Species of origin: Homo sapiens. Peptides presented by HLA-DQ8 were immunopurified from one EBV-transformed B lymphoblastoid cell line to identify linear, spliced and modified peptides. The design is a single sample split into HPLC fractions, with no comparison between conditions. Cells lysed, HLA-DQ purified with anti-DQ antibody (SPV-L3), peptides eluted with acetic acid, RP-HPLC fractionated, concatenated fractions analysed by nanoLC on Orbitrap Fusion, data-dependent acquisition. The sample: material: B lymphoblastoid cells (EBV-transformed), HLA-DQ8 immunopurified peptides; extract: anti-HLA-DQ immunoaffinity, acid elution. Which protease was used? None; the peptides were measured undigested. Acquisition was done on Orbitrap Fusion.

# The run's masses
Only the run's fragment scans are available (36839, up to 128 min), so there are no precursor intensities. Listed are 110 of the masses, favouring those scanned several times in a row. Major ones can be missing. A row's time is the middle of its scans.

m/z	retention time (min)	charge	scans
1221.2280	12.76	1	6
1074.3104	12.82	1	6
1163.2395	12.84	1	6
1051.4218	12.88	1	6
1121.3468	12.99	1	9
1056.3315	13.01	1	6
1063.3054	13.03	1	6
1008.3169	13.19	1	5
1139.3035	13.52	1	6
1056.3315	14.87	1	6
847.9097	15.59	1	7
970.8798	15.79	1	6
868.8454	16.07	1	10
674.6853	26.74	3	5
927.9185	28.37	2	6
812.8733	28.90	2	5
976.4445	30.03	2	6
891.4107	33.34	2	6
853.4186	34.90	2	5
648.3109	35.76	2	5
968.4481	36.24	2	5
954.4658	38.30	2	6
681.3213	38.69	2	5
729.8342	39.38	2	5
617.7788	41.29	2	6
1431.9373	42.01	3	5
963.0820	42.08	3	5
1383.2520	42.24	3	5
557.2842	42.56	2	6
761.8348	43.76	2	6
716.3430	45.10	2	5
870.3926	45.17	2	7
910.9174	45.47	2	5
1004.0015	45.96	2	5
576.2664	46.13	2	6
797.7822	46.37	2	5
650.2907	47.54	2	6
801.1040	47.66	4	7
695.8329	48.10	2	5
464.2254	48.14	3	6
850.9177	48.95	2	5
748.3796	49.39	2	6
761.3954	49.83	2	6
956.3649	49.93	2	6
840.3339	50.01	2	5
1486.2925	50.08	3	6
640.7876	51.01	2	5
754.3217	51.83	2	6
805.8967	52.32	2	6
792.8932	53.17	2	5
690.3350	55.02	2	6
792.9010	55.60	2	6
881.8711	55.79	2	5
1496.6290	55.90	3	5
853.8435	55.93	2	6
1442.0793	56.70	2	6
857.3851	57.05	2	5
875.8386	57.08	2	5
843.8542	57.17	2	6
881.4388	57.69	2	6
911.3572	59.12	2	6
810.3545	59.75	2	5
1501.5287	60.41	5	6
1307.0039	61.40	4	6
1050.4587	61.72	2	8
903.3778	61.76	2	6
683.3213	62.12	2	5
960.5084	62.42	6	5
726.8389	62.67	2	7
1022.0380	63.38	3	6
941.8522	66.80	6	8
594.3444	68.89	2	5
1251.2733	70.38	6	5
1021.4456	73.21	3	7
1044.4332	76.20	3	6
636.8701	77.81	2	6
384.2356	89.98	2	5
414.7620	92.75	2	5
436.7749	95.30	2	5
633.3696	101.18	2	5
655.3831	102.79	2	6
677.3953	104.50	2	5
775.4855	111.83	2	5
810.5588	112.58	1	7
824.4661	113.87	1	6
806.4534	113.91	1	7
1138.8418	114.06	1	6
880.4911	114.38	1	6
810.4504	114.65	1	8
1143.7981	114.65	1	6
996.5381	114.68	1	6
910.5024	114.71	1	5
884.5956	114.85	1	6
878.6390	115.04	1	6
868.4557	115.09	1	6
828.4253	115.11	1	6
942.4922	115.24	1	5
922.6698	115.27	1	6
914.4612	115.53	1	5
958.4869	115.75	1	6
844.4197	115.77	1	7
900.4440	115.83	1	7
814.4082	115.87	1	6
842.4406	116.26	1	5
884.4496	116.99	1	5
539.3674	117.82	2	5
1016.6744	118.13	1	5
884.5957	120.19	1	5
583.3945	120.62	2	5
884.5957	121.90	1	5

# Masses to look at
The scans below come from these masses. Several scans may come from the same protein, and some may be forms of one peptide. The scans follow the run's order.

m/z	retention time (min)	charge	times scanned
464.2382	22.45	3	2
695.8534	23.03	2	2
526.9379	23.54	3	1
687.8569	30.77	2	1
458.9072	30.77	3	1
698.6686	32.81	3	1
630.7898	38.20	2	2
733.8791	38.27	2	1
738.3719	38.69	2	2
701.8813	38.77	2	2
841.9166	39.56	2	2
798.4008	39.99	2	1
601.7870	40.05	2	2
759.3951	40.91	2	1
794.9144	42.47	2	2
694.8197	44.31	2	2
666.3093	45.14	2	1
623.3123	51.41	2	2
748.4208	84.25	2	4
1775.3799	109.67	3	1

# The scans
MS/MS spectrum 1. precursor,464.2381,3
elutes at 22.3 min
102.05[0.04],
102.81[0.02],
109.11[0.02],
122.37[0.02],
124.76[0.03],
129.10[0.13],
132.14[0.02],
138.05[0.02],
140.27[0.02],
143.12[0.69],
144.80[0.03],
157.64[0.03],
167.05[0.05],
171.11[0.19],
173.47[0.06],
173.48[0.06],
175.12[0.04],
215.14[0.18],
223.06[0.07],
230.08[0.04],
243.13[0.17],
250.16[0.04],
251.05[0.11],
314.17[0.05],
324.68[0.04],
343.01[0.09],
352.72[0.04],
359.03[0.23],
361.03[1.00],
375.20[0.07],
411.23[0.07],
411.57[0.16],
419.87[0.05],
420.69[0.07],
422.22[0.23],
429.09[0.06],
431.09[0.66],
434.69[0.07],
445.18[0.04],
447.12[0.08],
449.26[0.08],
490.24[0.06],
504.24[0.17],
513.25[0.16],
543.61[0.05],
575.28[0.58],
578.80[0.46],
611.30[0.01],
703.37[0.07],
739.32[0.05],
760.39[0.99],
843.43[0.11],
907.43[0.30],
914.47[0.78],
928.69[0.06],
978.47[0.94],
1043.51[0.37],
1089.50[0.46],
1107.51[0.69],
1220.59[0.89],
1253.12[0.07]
Assignment: AVIEAM[Oxidation]GKAEAER
Probability: 99%
From: Flotillin-2 (FLOT2, Q14254)
Labelled peaks:
102.05 imm E
143.12 a2
171.11 b2
175.12 y1
215.14 internal IE-CO
243.13 internal IE
314.17 internal IEA
375.20 y3
504.24 y4
575.28 y5
703.37 y6
760.39 y7
843.43 y8-CH4SO
907.43 y8
914.47 y9-CH4SO
978.47 y9
1043.51 y10-CH4SO
1089.50 y10-H2O
1107.51 y10
1220.59 y11

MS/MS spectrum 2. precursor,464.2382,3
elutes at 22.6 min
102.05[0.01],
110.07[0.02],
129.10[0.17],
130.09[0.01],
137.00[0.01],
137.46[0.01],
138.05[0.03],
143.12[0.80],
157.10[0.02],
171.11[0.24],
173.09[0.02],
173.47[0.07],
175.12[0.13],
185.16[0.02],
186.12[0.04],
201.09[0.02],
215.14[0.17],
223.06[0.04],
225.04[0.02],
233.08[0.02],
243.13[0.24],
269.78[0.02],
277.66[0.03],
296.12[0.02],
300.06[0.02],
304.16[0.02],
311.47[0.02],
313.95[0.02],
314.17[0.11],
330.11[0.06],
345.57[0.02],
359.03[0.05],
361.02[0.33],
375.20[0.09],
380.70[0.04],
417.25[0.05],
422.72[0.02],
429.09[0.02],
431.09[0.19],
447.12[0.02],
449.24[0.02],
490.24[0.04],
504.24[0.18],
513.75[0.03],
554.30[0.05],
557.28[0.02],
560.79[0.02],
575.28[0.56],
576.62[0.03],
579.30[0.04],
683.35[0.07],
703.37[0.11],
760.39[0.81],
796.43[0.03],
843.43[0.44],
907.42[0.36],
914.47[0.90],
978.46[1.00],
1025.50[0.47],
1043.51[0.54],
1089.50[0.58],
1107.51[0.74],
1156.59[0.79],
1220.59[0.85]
Same precursor as scan 1 and at about the same time. Recurring here: scan 1's y4, y5, y6, y7, y8, y9, y10 and y11.
Assignment: AVIEAM[Oxidation]GKAEAER
Probability: 99%
From: Flotillin-2 (FLOT2, Q14254)
Labelled peaks:
102.05 imm E
143.12 a2
171.11 b2
173.09 internal EA-CO
175.12 y1
186.12 internal GK
201.09 internal EA
215.14 internal IE-CO
243.13 internal IE
304.16 y2
314.17 internal IEA
375.20 y3
380.70 y7 2+
504.24 y4
575.28 y5
703.37 y6
760.39 y7
843.43 y8-CH4SO
907.42 y8
914.47 y9-CH4SO
978.46 y9
1043.51 y10-CH4SO
1089.50 y10-H2O
1107.51 y10
1156.59 y11-CH4SO
1220.59 y11
Likely co-fragmented peptide: KKDQDKTDTLEHELR/4 at m/z 464.74, with y3 417.25, y4 554.30, y5 683.35, y6 796.43

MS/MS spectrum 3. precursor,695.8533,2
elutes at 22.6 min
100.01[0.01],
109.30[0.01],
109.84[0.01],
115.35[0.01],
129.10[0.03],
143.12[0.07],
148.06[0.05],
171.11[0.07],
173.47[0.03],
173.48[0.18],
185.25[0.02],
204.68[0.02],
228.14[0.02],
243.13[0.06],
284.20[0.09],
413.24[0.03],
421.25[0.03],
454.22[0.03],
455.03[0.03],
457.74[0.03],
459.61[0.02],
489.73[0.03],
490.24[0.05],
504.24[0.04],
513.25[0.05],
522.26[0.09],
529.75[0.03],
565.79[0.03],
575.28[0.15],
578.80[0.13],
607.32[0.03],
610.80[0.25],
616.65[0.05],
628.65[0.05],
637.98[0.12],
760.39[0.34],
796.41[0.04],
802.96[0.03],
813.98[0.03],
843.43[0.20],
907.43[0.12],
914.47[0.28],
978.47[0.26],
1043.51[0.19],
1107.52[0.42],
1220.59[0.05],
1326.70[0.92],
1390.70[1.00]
The same neutral mass as scan 1, in a different charge state and at about the same time. Shared peaks include that scan's b2, y4, y5, y7, y8, y9, y10 and y11.
Assignment: AVIEAM[Oxidation]GKAEAER
Probability: 99%
From: Flotillin-2 (FLOT2, Q14254)
Labelled peaks:
143.12 a2
171.11 b2
284.20 b3
413.24 b4
454.22 y8 2+
457.74 y9-CH4SO 2+
489.73 y9 2+
504.24 y4
575.28 y5
578.80 y11-CH4SO 2+
610.80 y11 2+
760.39 y7
843.43 y8-CH4SO
907.43 y8
914.47 y9-CH4SO
978.47 y9
1043.51 y10-CH4SO
1107.52 y10
1220.59 y11
1390.70 p

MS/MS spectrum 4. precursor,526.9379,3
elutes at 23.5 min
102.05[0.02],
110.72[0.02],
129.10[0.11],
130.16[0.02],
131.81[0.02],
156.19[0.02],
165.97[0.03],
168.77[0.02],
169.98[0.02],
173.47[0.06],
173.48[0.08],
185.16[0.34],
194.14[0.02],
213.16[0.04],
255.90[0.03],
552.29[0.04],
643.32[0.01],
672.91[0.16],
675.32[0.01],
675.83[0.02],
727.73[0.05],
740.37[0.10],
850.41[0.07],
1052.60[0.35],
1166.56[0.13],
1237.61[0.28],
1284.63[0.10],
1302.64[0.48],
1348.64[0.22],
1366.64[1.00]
Assignment: VIEAMGKAEAERM[Oxidation]K
Probability: 90%
From: Flotillin-2 (FLOT2, Q14254)
Labelled peaks:
102.05 imm E
129.10 y1-H2O
185.16 a2
213.16 b2
643.32 b12 2+
675.32 y12-NH3 2+
740.37 y13 2+
850.41 y7
1166.56 y10
1237.61 y11
1302.64 y12-CH4SO
1348.64 y12-H2O
1366.64 y12

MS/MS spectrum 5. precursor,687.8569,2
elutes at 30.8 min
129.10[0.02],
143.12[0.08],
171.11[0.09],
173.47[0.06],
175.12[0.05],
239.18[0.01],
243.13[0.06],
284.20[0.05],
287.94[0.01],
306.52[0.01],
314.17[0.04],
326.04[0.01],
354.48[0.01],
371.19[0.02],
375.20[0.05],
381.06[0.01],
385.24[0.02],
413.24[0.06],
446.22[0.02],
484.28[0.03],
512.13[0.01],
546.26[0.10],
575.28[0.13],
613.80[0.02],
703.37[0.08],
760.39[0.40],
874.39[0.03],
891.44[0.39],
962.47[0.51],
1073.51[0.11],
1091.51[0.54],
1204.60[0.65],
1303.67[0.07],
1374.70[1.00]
Against scan 3, this peptide measures about 15.99 Da lighter. The peaks in common include scan 3's b2, b3, b4, y5 and y7. Moved by the same mass, divided by the ion's charge: that scan's y8 to 891.44, y8 2+ to 446.22, y9 to 962.47, y10 to 1091.51, y11 to 1204.60.
Assignment: AVIEAMGKAEAER
Probability: 99%
From: Flotillin-2 (FLOT2, Q14254)
Labelled peaks:
143.12 a2
171.11 b2
175.12 y1
243.13 internal IE
284.20 b3
314.17 internal IEA
375.20 y3
413.24 b4
446.22 y8 2+
484.28 b5
546.26 y10 2+
575.28 y5
703.37 y6
760.39 y7
891.44 y8
962.47 y9
1073.51 y10-H2O
1091.51 y10
1204.60 y11
1303.67 y12
1374.70 p

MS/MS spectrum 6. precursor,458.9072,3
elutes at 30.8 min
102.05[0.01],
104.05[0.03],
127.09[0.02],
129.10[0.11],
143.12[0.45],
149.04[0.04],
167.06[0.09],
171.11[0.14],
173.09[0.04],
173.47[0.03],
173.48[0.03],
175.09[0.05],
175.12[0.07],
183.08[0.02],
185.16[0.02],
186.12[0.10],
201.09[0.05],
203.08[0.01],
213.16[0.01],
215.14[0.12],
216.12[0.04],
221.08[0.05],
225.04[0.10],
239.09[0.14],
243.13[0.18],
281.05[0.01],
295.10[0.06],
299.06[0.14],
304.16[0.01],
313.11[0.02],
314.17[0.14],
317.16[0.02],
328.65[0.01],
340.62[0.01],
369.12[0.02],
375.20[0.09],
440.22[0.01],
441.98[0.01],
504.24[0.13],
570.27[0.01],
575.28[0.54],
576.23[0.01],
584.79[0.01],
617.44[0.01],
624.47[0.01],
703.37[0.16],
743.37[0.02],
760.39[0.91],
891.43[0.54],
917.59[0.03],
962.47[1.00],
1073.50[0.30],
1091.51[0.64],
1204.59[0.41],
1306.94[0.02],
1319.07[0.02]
The same neutral mass as scan 5, at another charge and at about the same time. Recurring here: scan 5's y3, y5, y6, y7, y8, y9, y10 and y11.
Assignment: AVIEAMGKAEAER
Probability: 99%
From: Flotillin-2 (FLOT2, Q14254)
Labelled peaks:
102.05 imm E
104.05 imm M
143.12 a2
171.11 b2
173.09 internal EA-CO
175.09 internal AM-CO
175.12 y1
183.08 internal EA-H2O
185.16 internal VI-CO
186.12 internal GK
201.09 internal EA
203.08 internal AM
213.16 internal VI
215.14 internal IE-CO
243.13 internal IE
304.16 y2
314.17 internal IEA
317.16 internal MGK
375.20 y3
504.24 y4
575.28 y5
703.37 y6
743.37 y7-NH3
760.39 y7
891.43 y8
962.47 y9
1073.50 y10-H2O
1091.51 y10
1204.59 y11

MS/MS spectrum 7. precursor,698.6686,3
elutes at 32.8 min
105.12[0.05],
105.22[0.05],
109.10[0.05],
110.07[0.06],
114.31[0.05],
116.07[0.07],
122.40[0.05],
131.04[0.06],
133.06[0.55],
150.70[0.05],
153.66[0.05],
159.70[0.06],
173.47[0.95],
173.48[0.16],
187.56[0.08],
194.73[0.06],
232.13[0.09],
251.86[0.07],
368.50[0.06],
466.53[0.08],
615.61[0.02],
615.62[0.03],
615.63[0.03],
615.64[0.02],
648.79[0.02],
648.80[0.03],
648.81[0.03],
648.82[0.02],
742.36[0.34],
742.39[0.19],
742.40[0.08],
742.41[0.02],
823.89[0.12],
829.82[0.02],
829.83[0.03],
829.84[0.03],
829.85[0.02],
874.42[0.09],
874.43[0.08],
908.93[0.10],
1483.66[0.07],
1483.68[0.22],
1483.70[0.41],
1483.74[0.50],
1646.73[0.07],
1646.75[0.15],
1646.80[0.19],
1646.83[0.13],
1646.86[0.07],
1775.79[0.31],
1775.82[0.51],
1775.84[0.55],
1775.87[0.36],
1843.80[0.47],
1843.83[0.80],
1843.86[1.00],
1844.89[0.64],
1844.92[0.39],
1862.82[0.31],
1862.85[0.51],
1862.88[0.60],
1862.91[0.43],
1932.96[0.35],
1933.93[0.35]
Assignment: [Gln->pyro-Glu]-QPTKRPEGRTYADYESVN
Probability: 90%
From: Enhancer of rudimentary homolog (ERH, P84090)
Labelled peaks:
133.06 y1
232.13 y2
742.36 b13 2+
823.89 b14 2+
1483.66 y13-NH3
1483.74 b13
1646.80 b14
1775.84 b15
1844.89 b16-H2O
1862.88 b16

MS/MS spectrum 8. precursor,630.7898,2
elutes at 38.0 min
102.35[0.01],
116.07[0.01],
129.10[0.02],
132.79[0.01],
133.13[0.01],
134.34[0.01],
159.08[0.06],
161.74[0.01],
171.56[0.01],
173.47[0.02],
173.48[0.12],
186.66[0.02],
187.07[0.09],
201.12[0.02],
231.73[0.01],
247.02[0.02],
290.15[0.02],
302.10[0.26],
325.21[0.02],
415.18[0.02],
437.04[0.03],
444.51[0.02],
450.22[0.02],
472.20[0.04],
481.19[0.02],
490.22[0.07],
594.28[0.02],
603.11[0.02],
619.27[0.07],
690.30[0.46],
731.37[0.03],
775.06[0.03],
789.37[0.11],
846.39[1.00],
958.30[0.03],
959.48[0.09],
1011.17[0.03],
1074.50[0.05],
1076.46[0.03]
Assignment: DADIGVAEAERD
Probability: 99%
From: Flotillin-2 (FLOT2, Q14254)
Labelled peaks:
159.08 a2
187.07 b2
290.15 y2
302.10 b3
415.18 b4
472.20 b5
490.22 y4
619.27 y5
690.30 y6
789.37 y7
846.39 y8
959.48 y9
1074.50 y10

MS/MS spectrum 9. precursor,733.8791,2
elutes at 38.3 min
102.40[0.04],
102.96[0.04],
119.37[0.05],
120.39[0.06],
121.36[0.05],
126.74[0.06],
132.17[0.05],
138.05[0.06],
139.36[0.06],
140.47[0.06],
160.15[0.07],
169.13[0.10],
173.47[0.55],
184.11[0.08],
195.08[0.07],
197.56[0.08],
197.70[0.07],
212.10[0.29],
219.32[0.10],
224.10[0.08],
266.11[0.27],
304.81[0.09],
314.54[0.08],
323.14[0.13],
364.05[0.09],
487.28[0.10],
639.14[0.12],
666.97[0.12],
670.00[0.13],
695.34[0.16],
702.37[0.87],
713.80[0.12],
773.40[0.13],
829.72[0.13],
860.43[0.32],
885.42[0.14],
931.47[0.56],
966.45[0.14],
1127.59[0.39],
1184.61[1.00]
Assignment: NPAGPVASAPELESK
Probability: 99%
From: Neutral amino acid transporter A (SLC1A4, P43007)
Labelled peaks:
184.11 a2
195.08 b2-NH3
212.10 b2
266.11 b3-NH3
323.14 b4-NH3
702.37 y6
773.40 y7
860.43 y8
931.47 y9
1127.59 y11
1184.61 y12

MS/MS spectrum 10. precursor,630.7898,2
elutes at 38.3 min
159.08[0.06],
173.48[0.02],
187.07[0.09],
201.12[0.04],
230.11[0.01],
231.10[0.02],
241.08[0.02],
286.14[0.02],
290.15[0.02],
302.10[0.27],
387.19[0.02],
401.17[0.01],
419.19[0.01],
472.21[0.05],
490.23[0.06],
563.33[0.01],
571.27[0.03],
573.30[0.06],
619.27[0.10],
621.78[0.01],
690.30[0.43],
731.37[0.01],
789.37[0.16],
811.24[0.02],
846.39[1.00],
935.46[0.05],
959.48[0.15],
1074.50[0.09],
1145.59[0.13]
The same precursor as scan 8 and at about the same time. Recurring here: scan 8's y2, y4, y5, y6, y7, y8, y9 and y10.
Assignment: DADIGVAEAERD
Probability: 99%
From: Flotillin-2 (FLOT2, Q14254)
Labelled peaks:
159.08 a2
187.07 b2
286.14 internal DIG
290.15 y2
302.10 b3
401.17 internal AEAE
419.19 y3
472.21 b5
490.23 y4
571.27 b6
619.27 y5
621.78 p-H2O 2+
690.30 y6
789.37 y7
846.39 y8
959.48 y9
1074.50 y10

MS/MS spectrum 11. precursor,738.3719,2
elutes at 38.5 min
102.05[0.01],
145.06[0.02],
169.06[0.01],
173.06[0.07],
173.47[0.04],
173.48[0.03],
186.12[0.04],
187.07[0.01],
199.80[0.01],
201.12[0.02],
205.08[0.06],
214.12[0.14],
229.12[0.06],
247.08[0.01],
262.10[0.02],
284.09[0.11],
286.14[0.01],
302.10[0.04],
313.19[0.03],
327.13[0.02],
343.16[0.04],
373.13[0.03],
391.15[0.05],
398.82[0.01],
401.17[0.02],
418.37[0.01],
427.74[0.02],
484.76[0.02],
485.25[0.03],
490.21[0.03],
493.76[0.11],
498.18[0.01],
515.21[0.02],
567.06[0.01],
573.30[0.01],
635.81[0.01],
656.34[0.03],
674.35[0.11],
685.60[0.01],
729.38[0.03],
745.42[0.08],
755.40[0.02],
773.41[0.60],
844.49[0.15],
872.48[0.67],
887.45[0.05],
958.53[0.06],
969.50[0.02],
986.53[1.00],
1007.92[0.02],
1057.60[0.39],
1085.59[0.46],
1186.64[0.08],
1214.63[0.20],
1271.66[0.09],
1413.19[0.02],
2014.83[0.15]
Assignment: VDRTTTVVNVEGDA
Probability: 99%
From: Neutral amino acid transporter A (SLC1A4, P43007)
Labelled peaks:
102.05 imm E
145.06 internal GD-CO
173.06 internal GD
186.12 internal VN-CO
187.07 y2-H2O
201.12 internal TV
205.08 y2
214.12 internal VN
229.12 internal VE
262.10 y3
284.09 internal EGD-H2O
286.14 internal VEG
302.10 internal EGD
313.19 internal VVN
343.16 internal NVE
373.13 y4-H2O
391.15 y4
401.17 internal VEGD
427.74 b8-H2O 2+
484.76 b9-H2O 2+
485.25 b9-NH3 2+
490.21 y5
493.76 b9 2+
573.30 b5
656.34 b6-H2O
674.35 b6
745.42 a7
755.40 b7-H2O
773.41 b7
844.49 a8
872.48 b8
958.53 a9
969.50 b9-NH3
986.53 b9
1057.60 a10
1085.59 b10
1186.64 a11
1214.63 b11
1271.66 b12

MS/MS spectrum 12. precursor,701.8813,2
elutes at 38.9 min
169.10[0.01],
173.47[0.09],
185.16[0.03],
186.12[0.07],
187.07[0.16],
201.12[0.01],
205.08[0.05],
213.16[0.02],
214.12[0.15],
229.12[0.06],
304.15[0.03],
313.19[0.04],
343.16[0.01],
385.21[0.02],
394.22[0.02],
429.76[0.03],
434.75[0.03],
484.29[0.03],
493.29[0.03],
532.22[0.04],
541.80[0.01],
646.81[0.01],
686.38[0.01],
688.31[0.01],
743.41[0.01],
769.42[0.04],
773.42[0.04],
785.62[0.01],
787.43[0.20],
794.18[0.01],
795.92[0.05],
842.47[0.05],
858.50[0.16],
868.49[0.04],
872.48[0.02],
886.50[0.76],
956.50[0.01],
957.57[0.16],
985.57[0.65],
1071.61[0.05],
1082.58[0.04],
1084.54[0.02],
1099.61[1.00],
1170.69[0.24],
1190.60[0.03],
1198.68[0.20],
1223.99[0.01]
Assignment: IVDRTTTVVNVEG
Probability: 99%
From: Neutral amino acid transporter A (SLC1A4, P43007)
Labelled peaks:
185.16 a2
186.12 internal VN-CO
187.07 y2-H2O
201.12 internal TV
205.08 y2
213.16 b2
214.12 internal VN
229.12 internal VE
304.15 y3
313.19 internal VVN
343.16 internal NVE
385.21 b7-H2O 2+
394.22 b7 2+
434.75 b8-H2O 2+
484.29 b4
493.29 b9 2+
541.80 b10-NH3 2+
686.38 b6
769.42 b7-H2O
787.43 b7
858.50 a8
868.49 b8-H2O
886.50 b8
957.57 a9
985.57 b9
1071.61 a10
1082.58 b10-NH3
1099.61 b10
1170.69 a11
1190.60 y11
1198.68 b11

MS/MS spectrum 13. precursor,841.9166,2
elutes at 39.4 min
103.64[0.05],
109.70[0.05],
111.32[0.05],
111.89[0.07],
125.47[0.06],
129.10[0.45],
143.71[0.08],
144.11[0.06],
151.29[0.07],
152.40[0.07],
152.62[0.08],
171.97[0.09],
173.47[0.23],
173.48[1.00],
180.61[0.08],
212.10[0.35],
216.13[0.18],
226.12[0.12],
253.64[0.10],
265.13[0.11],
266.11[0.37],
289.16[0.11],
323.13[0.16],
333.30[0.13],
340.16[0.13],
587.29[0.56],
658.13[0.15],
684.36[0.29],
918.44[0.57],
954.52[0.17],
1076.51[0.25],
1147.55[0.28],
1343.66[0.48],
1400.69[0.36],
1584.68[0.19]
Against scan 9, this peptide measures about 216.08 Da heavier. Recurring here: scan 9's b2. Shifted by that mass: scan 9's y6 to 918.44 (y8 here), y8 to 1076.51 (y10 here), y9 to 1147.55 (y11 here), y11 to 1343.66 (y13 here), y12 to 1400.69 (y14 here).
Assignment: NPAGPVASAPELESKES
Probability: 90%
From: Neutral amino acid transporter A (SLC1A4, P43007)
Labelled peaks:
212.10 b2
216.13 internal SK
226.12 internal PAG
265.13 b3-H2O
266.11 b3-NH3
323.13 b4-NH3
340.16 b4
684.36 internal PELESK
918.44 y8
1076.51 y10
1147.55 y11
1343.66 y13
1400.69 y14

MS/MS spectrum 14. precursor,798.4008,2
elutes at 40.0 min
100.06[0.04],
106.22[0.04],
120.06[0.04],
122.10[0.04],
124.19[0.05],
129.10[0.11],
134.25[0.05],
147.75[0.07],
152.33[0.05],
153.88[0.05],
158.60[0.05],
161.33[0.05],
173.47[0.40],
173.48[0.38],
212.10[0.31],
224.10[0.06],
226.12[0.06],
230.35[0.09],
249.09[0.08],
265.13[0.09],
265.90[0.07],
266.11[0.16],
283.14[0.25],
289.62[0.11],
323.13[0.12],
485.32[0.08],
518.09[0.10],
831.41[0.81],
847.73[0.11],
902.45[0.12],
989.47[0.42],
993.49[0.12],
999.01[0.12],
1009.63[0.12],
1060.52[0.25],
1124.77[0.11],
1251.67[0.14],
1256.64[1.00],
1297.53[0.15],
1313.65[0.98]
Against scan 13, this peptide measures about 87.03 Da lighter. Recurring here: that scan's b2. Shifted by that mass: scan 13's y8 to 831.41 (y7 here), y10 to 989.47 (y9 here), y11 to 1060.52 (y10 here), y13 to 1256.64 (y12 here), y14 to 1313.65 (y13 here).
Assignment: NPAGPVASAPELESKE
Probability: 90%
From: Neutral amino acid transporter A (SLC1A4, P43007)
Labelled peaks:
212.10 b2
226.12 internal PAG
265.13 b3-H2O
266.11 b3-NH3
283.14 b3
323.13 b4-NH3
831.41 y7
902.45 y8
989.47 y9
1060.52 y10
1256.64 y12
1313.65 y13

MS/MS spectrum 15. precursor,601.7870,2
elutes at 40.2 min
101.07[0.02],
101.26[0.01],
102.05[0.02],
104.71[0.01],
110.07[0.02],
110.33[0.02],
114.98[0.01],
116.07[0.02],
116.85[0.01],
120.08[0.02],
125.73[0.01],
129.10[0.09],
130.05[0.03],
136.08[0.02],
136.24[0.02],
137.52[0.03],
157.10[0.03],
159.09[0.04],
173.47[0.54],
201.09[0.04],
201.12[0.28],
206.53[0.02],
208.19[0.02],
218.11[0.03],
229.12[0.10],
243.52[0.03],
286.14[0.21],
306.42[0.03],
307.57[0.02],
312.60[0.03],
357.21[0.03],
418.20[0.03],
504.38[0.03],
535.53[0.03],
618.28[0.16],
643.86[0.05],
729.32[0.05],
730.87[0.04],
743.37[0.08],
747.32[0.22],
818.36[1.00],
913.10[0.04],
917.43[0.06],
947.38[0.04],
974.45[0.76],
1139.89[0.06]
Assignment: DIGVAEAERDAG
Probability: 99%
From: Flotillin-2 (FLOT2, Q14254)
Labelled peaks:
102.05 imm E
129.10 internal GV-CO
157.10 internal GV
201.09 internal AE
201.12 a2
229.12 b2
286.14 b3
418.20 y4
618.28 y6
729.32 y7-H2O
747.32 y7
818.36 y8
917.43 y9
974.45 y10

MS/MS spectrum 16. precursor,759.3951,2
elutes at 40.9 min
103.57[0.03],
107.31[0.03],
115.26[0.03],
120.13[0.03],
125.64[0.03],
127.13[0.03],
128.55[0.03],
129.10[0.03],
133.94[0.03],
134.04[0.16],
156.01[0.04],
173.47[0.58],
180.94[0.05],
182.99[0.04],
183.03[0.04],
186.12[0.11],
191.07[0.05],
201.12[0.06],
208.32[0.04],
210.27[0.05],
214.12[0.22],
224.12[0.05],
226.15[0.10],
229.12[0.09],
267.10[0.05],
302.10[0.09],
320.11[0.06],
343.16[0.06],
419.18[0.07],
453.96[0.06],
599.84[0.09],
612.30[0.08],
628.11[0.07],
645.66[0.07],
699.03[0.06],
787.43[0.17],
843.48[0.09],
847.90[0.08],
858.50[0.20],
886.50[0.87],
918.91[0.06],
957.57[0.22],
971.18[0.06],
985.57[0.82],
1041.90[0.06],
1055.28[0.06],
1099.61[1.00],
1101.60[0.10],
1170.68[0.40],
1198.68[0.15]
Relative to scan 12, this peptide measures about 115.03 Da heavier. The peaks in common include that scan's b7, b8, b9, b10 and b11. Moved by the same mass: scan 12's y2 to 320.11 (y3 here), y3 to 419.18 (y4 here).
Assignment: IVDRTTTVVNVEGD
Probability: 99%
From: Neutral amino acid transporter A (SLC1A4, P43007)
Labelled peaks:
134.04 y1
186.12 internal VN-CO
191.07 y2
201.12 internal TV
214.12 internal VN
229.12 internal VE
302.10 y3-H2O
320.11 y3
343.16 internal NVE
419.18 y4
599.84 b11 2+
787.43 b7
858.50 a8
886.50 b8
957.57 a9
985.57 b9
1099.61 b10
1198.68 b11

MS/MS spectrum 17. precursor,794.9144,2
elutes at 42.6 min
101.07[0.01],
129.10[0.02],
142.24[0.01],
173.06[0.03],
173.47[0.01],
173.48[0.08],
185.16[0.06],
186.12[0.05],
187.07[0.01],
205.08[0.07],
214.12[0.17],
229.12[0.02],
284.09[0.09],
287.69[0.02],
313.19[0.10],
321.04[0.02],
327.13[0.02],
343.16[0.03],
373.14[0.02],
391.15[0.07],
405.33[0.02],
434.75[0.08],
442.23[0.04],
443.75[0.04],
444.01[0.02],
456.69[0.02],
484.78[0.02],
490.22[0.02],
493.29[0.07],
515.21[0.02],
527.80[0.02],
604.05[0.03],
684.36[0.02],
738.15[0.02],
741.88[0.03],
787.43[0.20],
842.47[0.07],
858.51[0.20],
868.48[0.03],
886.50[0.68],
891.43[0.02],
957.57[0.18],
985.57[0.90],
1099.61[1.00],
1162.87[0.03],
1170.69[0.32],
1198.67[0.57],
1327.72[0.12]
Relative to scan 16, the neutral mass is about 71.04 Da heavier. Shared peaks include scan 16's b7, b8, b9, b10 and b11. Shifted by that mass: scan 16's y1 to 205.08 (y2 here), y3 to 391.15 (y4 here), y4 to 490.22 (y5 here).
Assignment: IVDRTTTVVNVEGDA
Probability: 99%
From: Neutral amino acid transporter A (SLC1A4, P43007)
Labelled peaks:
173.06 internal GD
185.16 a2
186.12 internal VN-CO
187.07 y2-H2O
205.08 y2
214.12 internal VN
229.12 internal VE
313.19 internal VVN
343.16 internal NVE
373.14 y4-H2O
391.15 y4
434.75 b8-H2O 2+
442.23 internal VNVE
443.75 b8 2+
490.22 y5
493.29 b9 2+
684.36 b13-NH3 2+
741.88 b14-NH3 2+
787.43 b7
858.51 a8
868.48 b8-H2O
886.50 b8
957.57 a9
985.57 b9
1099.61 b10
1170.69 a11
1198.67 b11
1327.72 b12

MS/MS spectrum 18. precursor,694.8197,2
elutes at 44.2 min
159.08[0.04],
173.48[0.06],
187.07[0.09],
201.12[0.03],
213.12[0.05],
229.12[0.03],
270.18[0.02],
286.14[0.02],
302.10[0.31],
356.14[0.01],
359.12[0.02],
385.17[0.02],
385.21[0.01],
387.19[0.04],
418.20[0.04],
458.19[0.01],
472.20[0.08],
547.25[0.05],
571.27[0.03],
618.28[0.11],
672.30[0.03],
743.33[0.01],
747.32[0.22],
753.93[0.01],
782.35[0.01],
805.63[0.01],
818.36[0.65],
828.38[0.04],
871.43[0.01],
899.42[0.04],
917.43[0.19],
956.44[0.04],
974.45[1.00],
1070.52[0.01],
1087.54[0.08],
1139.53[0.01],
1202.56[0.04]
Against scan 8, the neutral mass is about 128.06 Da heavier. The peaks in common include that scan's b2, b3 and b5. Moved by the same mass: scan 8's y2 to 418.20 (y4 here), y4 to 618.28 (y6 here), y5 to 747.32 (y7 here), y6 to 818.36 (y8 here), y7 to 917.43 (y9 here).
Assignment: DADIGVAEAERDAG
Probability: 99%
From: Flotillin-2 (FLOT2, Q14254)
Labelled peaks:
159.08 a2
187.07 b2
201.12 internal DI-CO
229.12 internal DI
270.18 internal IGV
286.14 internal DIG
302.10 b3
385.21 internal DIGV
418.20 y4
472.20 b5
547.25 y5
571.27 b6
618.28 y6
747.32 y7
818.36 y8
899.42 y9-H2O
917.43 y9
956.44 y10-H2O
974.45 y10
1070.52 y11-NH3
1087.54 y11
1202.56 y12

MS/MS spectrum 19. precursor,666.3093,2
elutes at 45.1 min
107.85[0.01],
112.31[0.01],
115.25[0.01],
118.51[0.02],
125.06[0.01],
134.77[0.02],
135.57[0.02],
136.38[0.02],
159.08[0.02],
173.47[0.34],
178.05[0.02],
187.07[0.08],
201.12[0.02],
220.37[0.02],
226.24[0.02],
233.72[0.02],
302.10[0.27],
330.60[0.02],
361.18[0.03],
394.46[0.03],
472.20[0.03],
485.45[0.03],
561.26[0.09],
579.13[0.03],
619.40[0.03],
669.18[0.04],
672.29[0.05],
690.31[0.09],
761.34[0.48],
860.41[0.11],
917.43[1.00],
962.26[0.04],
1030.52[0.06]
Against scan 18, the neutral mass is about 57.02 Da lighter. Recurring here: scan 18's b2, b3 and b5. Shifted by that mass: scan 18's y4 to 361.18 (y3 here), y6 to 561.26 (y5 here), y7 to 690.31 (y6 here), y8 to 761.34 (y7 here), y9 to 860.41 (y8 here).
Assignment: DADIGVAEAERDA
Probability: 99%
From: Flotillin-2 (FLOT2, Q14254)
Labelled peaks:
159.08 a2
187.07 b2
302.10 b3
361.18 y3
472.20 b5
561.26 y5
672.29 y6-H2O
690.31 y6
761.34 y7
860.41 y8
917.43 y9
1030.52 y10

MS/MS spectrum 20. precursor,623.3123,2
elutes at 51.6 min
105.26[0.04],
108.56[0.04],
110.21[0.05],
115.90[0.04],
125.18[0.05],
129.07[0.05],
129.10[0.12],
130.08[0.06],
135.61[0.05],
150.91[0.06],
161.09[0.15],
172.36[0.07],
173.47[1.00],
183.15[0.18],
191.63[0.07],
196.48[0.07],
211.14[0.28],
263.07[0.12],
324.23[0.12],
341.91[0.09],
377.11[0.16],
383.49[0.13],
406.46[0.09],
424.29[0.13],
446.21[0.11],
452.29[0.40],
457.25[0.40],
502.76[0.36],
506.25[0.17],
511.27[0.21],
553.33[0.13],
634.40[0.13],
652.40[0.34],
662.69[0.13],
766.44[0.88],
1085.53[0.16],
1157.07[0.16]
Assignment: LPIGATVNM[Oxidation]DGAA
Probability: 99%
From: Neutral amino acid transporter A (SLC1A4, P43007) (or a close relative)
Labelled peaks:
129.07 internal GA
161.09 y2
183.15 a2
211.14 b2
263.07 internal M[Oxidation]D
324.23 b3
377.11 internal NM[Oxidation]D
424.29 a5
452.29 b5
553.33 b6
634.40 b7-H2O
652.40 b7
766.44 b8
1085.53 b11

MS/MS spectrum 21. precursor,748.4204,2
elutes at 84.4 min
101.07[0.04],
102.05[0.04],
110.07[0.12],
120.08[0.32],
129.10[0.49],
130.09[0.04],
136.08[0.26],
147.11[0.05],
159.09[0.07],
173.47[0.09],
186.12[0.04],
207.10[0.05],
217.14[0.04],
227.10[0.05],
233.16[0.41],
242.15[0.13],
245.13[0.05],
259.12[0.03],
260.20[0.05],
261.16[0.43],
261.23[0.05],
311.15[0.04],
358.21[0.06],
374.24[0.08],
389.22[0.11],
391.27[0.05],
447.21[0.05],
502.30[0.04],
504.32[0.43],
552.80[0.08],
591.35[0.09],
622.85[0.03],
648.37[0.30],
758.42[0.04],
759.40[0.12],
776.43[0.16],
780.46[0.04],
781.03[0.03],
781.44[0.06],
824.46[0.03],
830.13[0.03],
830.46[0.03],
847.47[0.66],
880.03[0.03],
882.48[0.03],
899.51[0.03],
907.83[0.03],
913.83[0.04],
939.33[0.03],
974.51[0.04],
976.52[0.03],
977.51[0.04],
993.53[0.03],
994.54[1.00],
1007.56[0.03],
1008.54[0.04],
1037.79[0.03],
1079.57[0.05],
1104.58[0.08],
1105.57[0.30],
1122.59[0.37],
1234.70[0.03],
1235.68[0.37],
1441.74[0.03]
Assignment: not identified

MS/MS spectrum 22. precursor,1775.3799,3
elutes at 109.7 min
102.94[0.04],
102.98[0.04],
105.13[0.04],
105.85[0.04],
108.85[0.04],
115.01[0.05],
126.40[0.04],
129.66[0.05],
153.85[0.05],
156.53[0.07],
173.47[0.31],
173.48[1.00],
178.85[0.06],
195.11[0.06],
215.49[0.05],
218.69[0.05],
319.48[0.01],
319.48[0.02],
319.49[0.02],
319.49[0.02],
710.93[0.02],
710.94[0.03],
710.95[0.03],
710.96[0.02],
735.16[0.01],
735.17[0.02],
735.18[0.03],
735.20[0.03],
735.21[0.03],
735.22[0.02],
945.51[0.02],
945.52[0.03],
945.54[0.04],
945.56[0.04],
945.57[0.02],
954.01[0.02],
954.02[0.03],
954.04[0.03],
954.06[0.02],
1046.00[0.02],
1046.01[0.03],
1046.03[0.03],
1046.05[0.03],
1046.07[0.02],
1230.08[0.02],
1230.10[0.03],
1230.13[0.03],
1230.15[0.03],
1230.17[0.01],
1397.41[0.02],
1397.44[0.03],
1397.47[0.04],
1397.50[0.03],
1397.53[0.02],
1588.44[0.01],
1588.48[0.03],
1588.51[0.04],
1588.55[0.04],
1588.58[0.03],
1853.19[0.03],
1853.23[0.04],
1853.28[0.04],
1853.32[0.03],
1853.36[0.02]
Assignment: unassigned

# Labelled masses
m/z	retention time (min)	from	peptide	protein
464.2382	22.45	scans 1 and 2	AVIEAM[Oxidation]GKAEAER	FLOT2
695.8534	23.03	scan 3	AVIEAM[Oxidation]GKAEAER	FLOT2
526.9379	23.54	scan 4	VIEAMGKAEAERM[Oxidation]K	FLOT2
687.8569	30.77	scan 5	AVIEAMGKAEAER	FLOT2
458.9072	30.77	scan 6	AVIEAMGKAEAER	FLOT2
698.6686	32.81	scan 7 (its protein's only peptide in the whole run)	[Gln->pyro-Glu]-QPTKRPEGRTYADYESVN	ERH (rests on one peptide)
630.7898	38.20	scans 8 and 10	DADIGVAEAERD	FLOT2
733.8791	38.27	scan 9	NPAGPVASAPELESK	SLC1A4
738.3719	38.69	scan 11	VDRTTTVVNVEGDA	SLC1A4
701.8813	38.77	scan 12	IVDRTTTVVNVEG	SLC1A4
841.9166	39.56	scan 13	NPAGPVASAPELESKES	SLC1A4
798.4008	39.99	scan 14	NPAGPVASAPELESKE	SLC1A4
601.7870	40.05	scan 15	DIGVAEAERDAG	FLOT2
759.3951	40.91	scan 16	IVDRTTTVVNVEGD	SLC1A4
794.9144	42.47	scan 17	IVDRTTTVVNVEGDA	SLC1A4
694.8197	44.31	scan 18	DADIGVAEAERDAG	FLOT2
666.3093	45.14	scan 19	DADIGVAEAERDA	FLOT2
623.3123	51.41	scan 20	LPIGATVNM[Oxidation]DGAA	SLC1A4 (or a close relative)
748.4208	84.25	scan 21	unknown	-
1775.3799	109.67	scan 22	unknown	-

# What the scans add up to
- Scans 1, 2, 3, 4, 5, 6, 8, 10, 15, 18 and 19: 6 peptides of Flotillin-2 (FLOT2, Q14254). These scans cover residues 178-191 and 328-342 of its 428 residues.
- Scans 9, 11, 12, 13, 14, 16, 17 and 20: 8 peptides of Neutral amino acid transporter A (SLC1A4, P43007). These scans cover residues 371-383, 454-468 and 514-530 of its 532 residues. 1 of the peptides could also come from a close relative.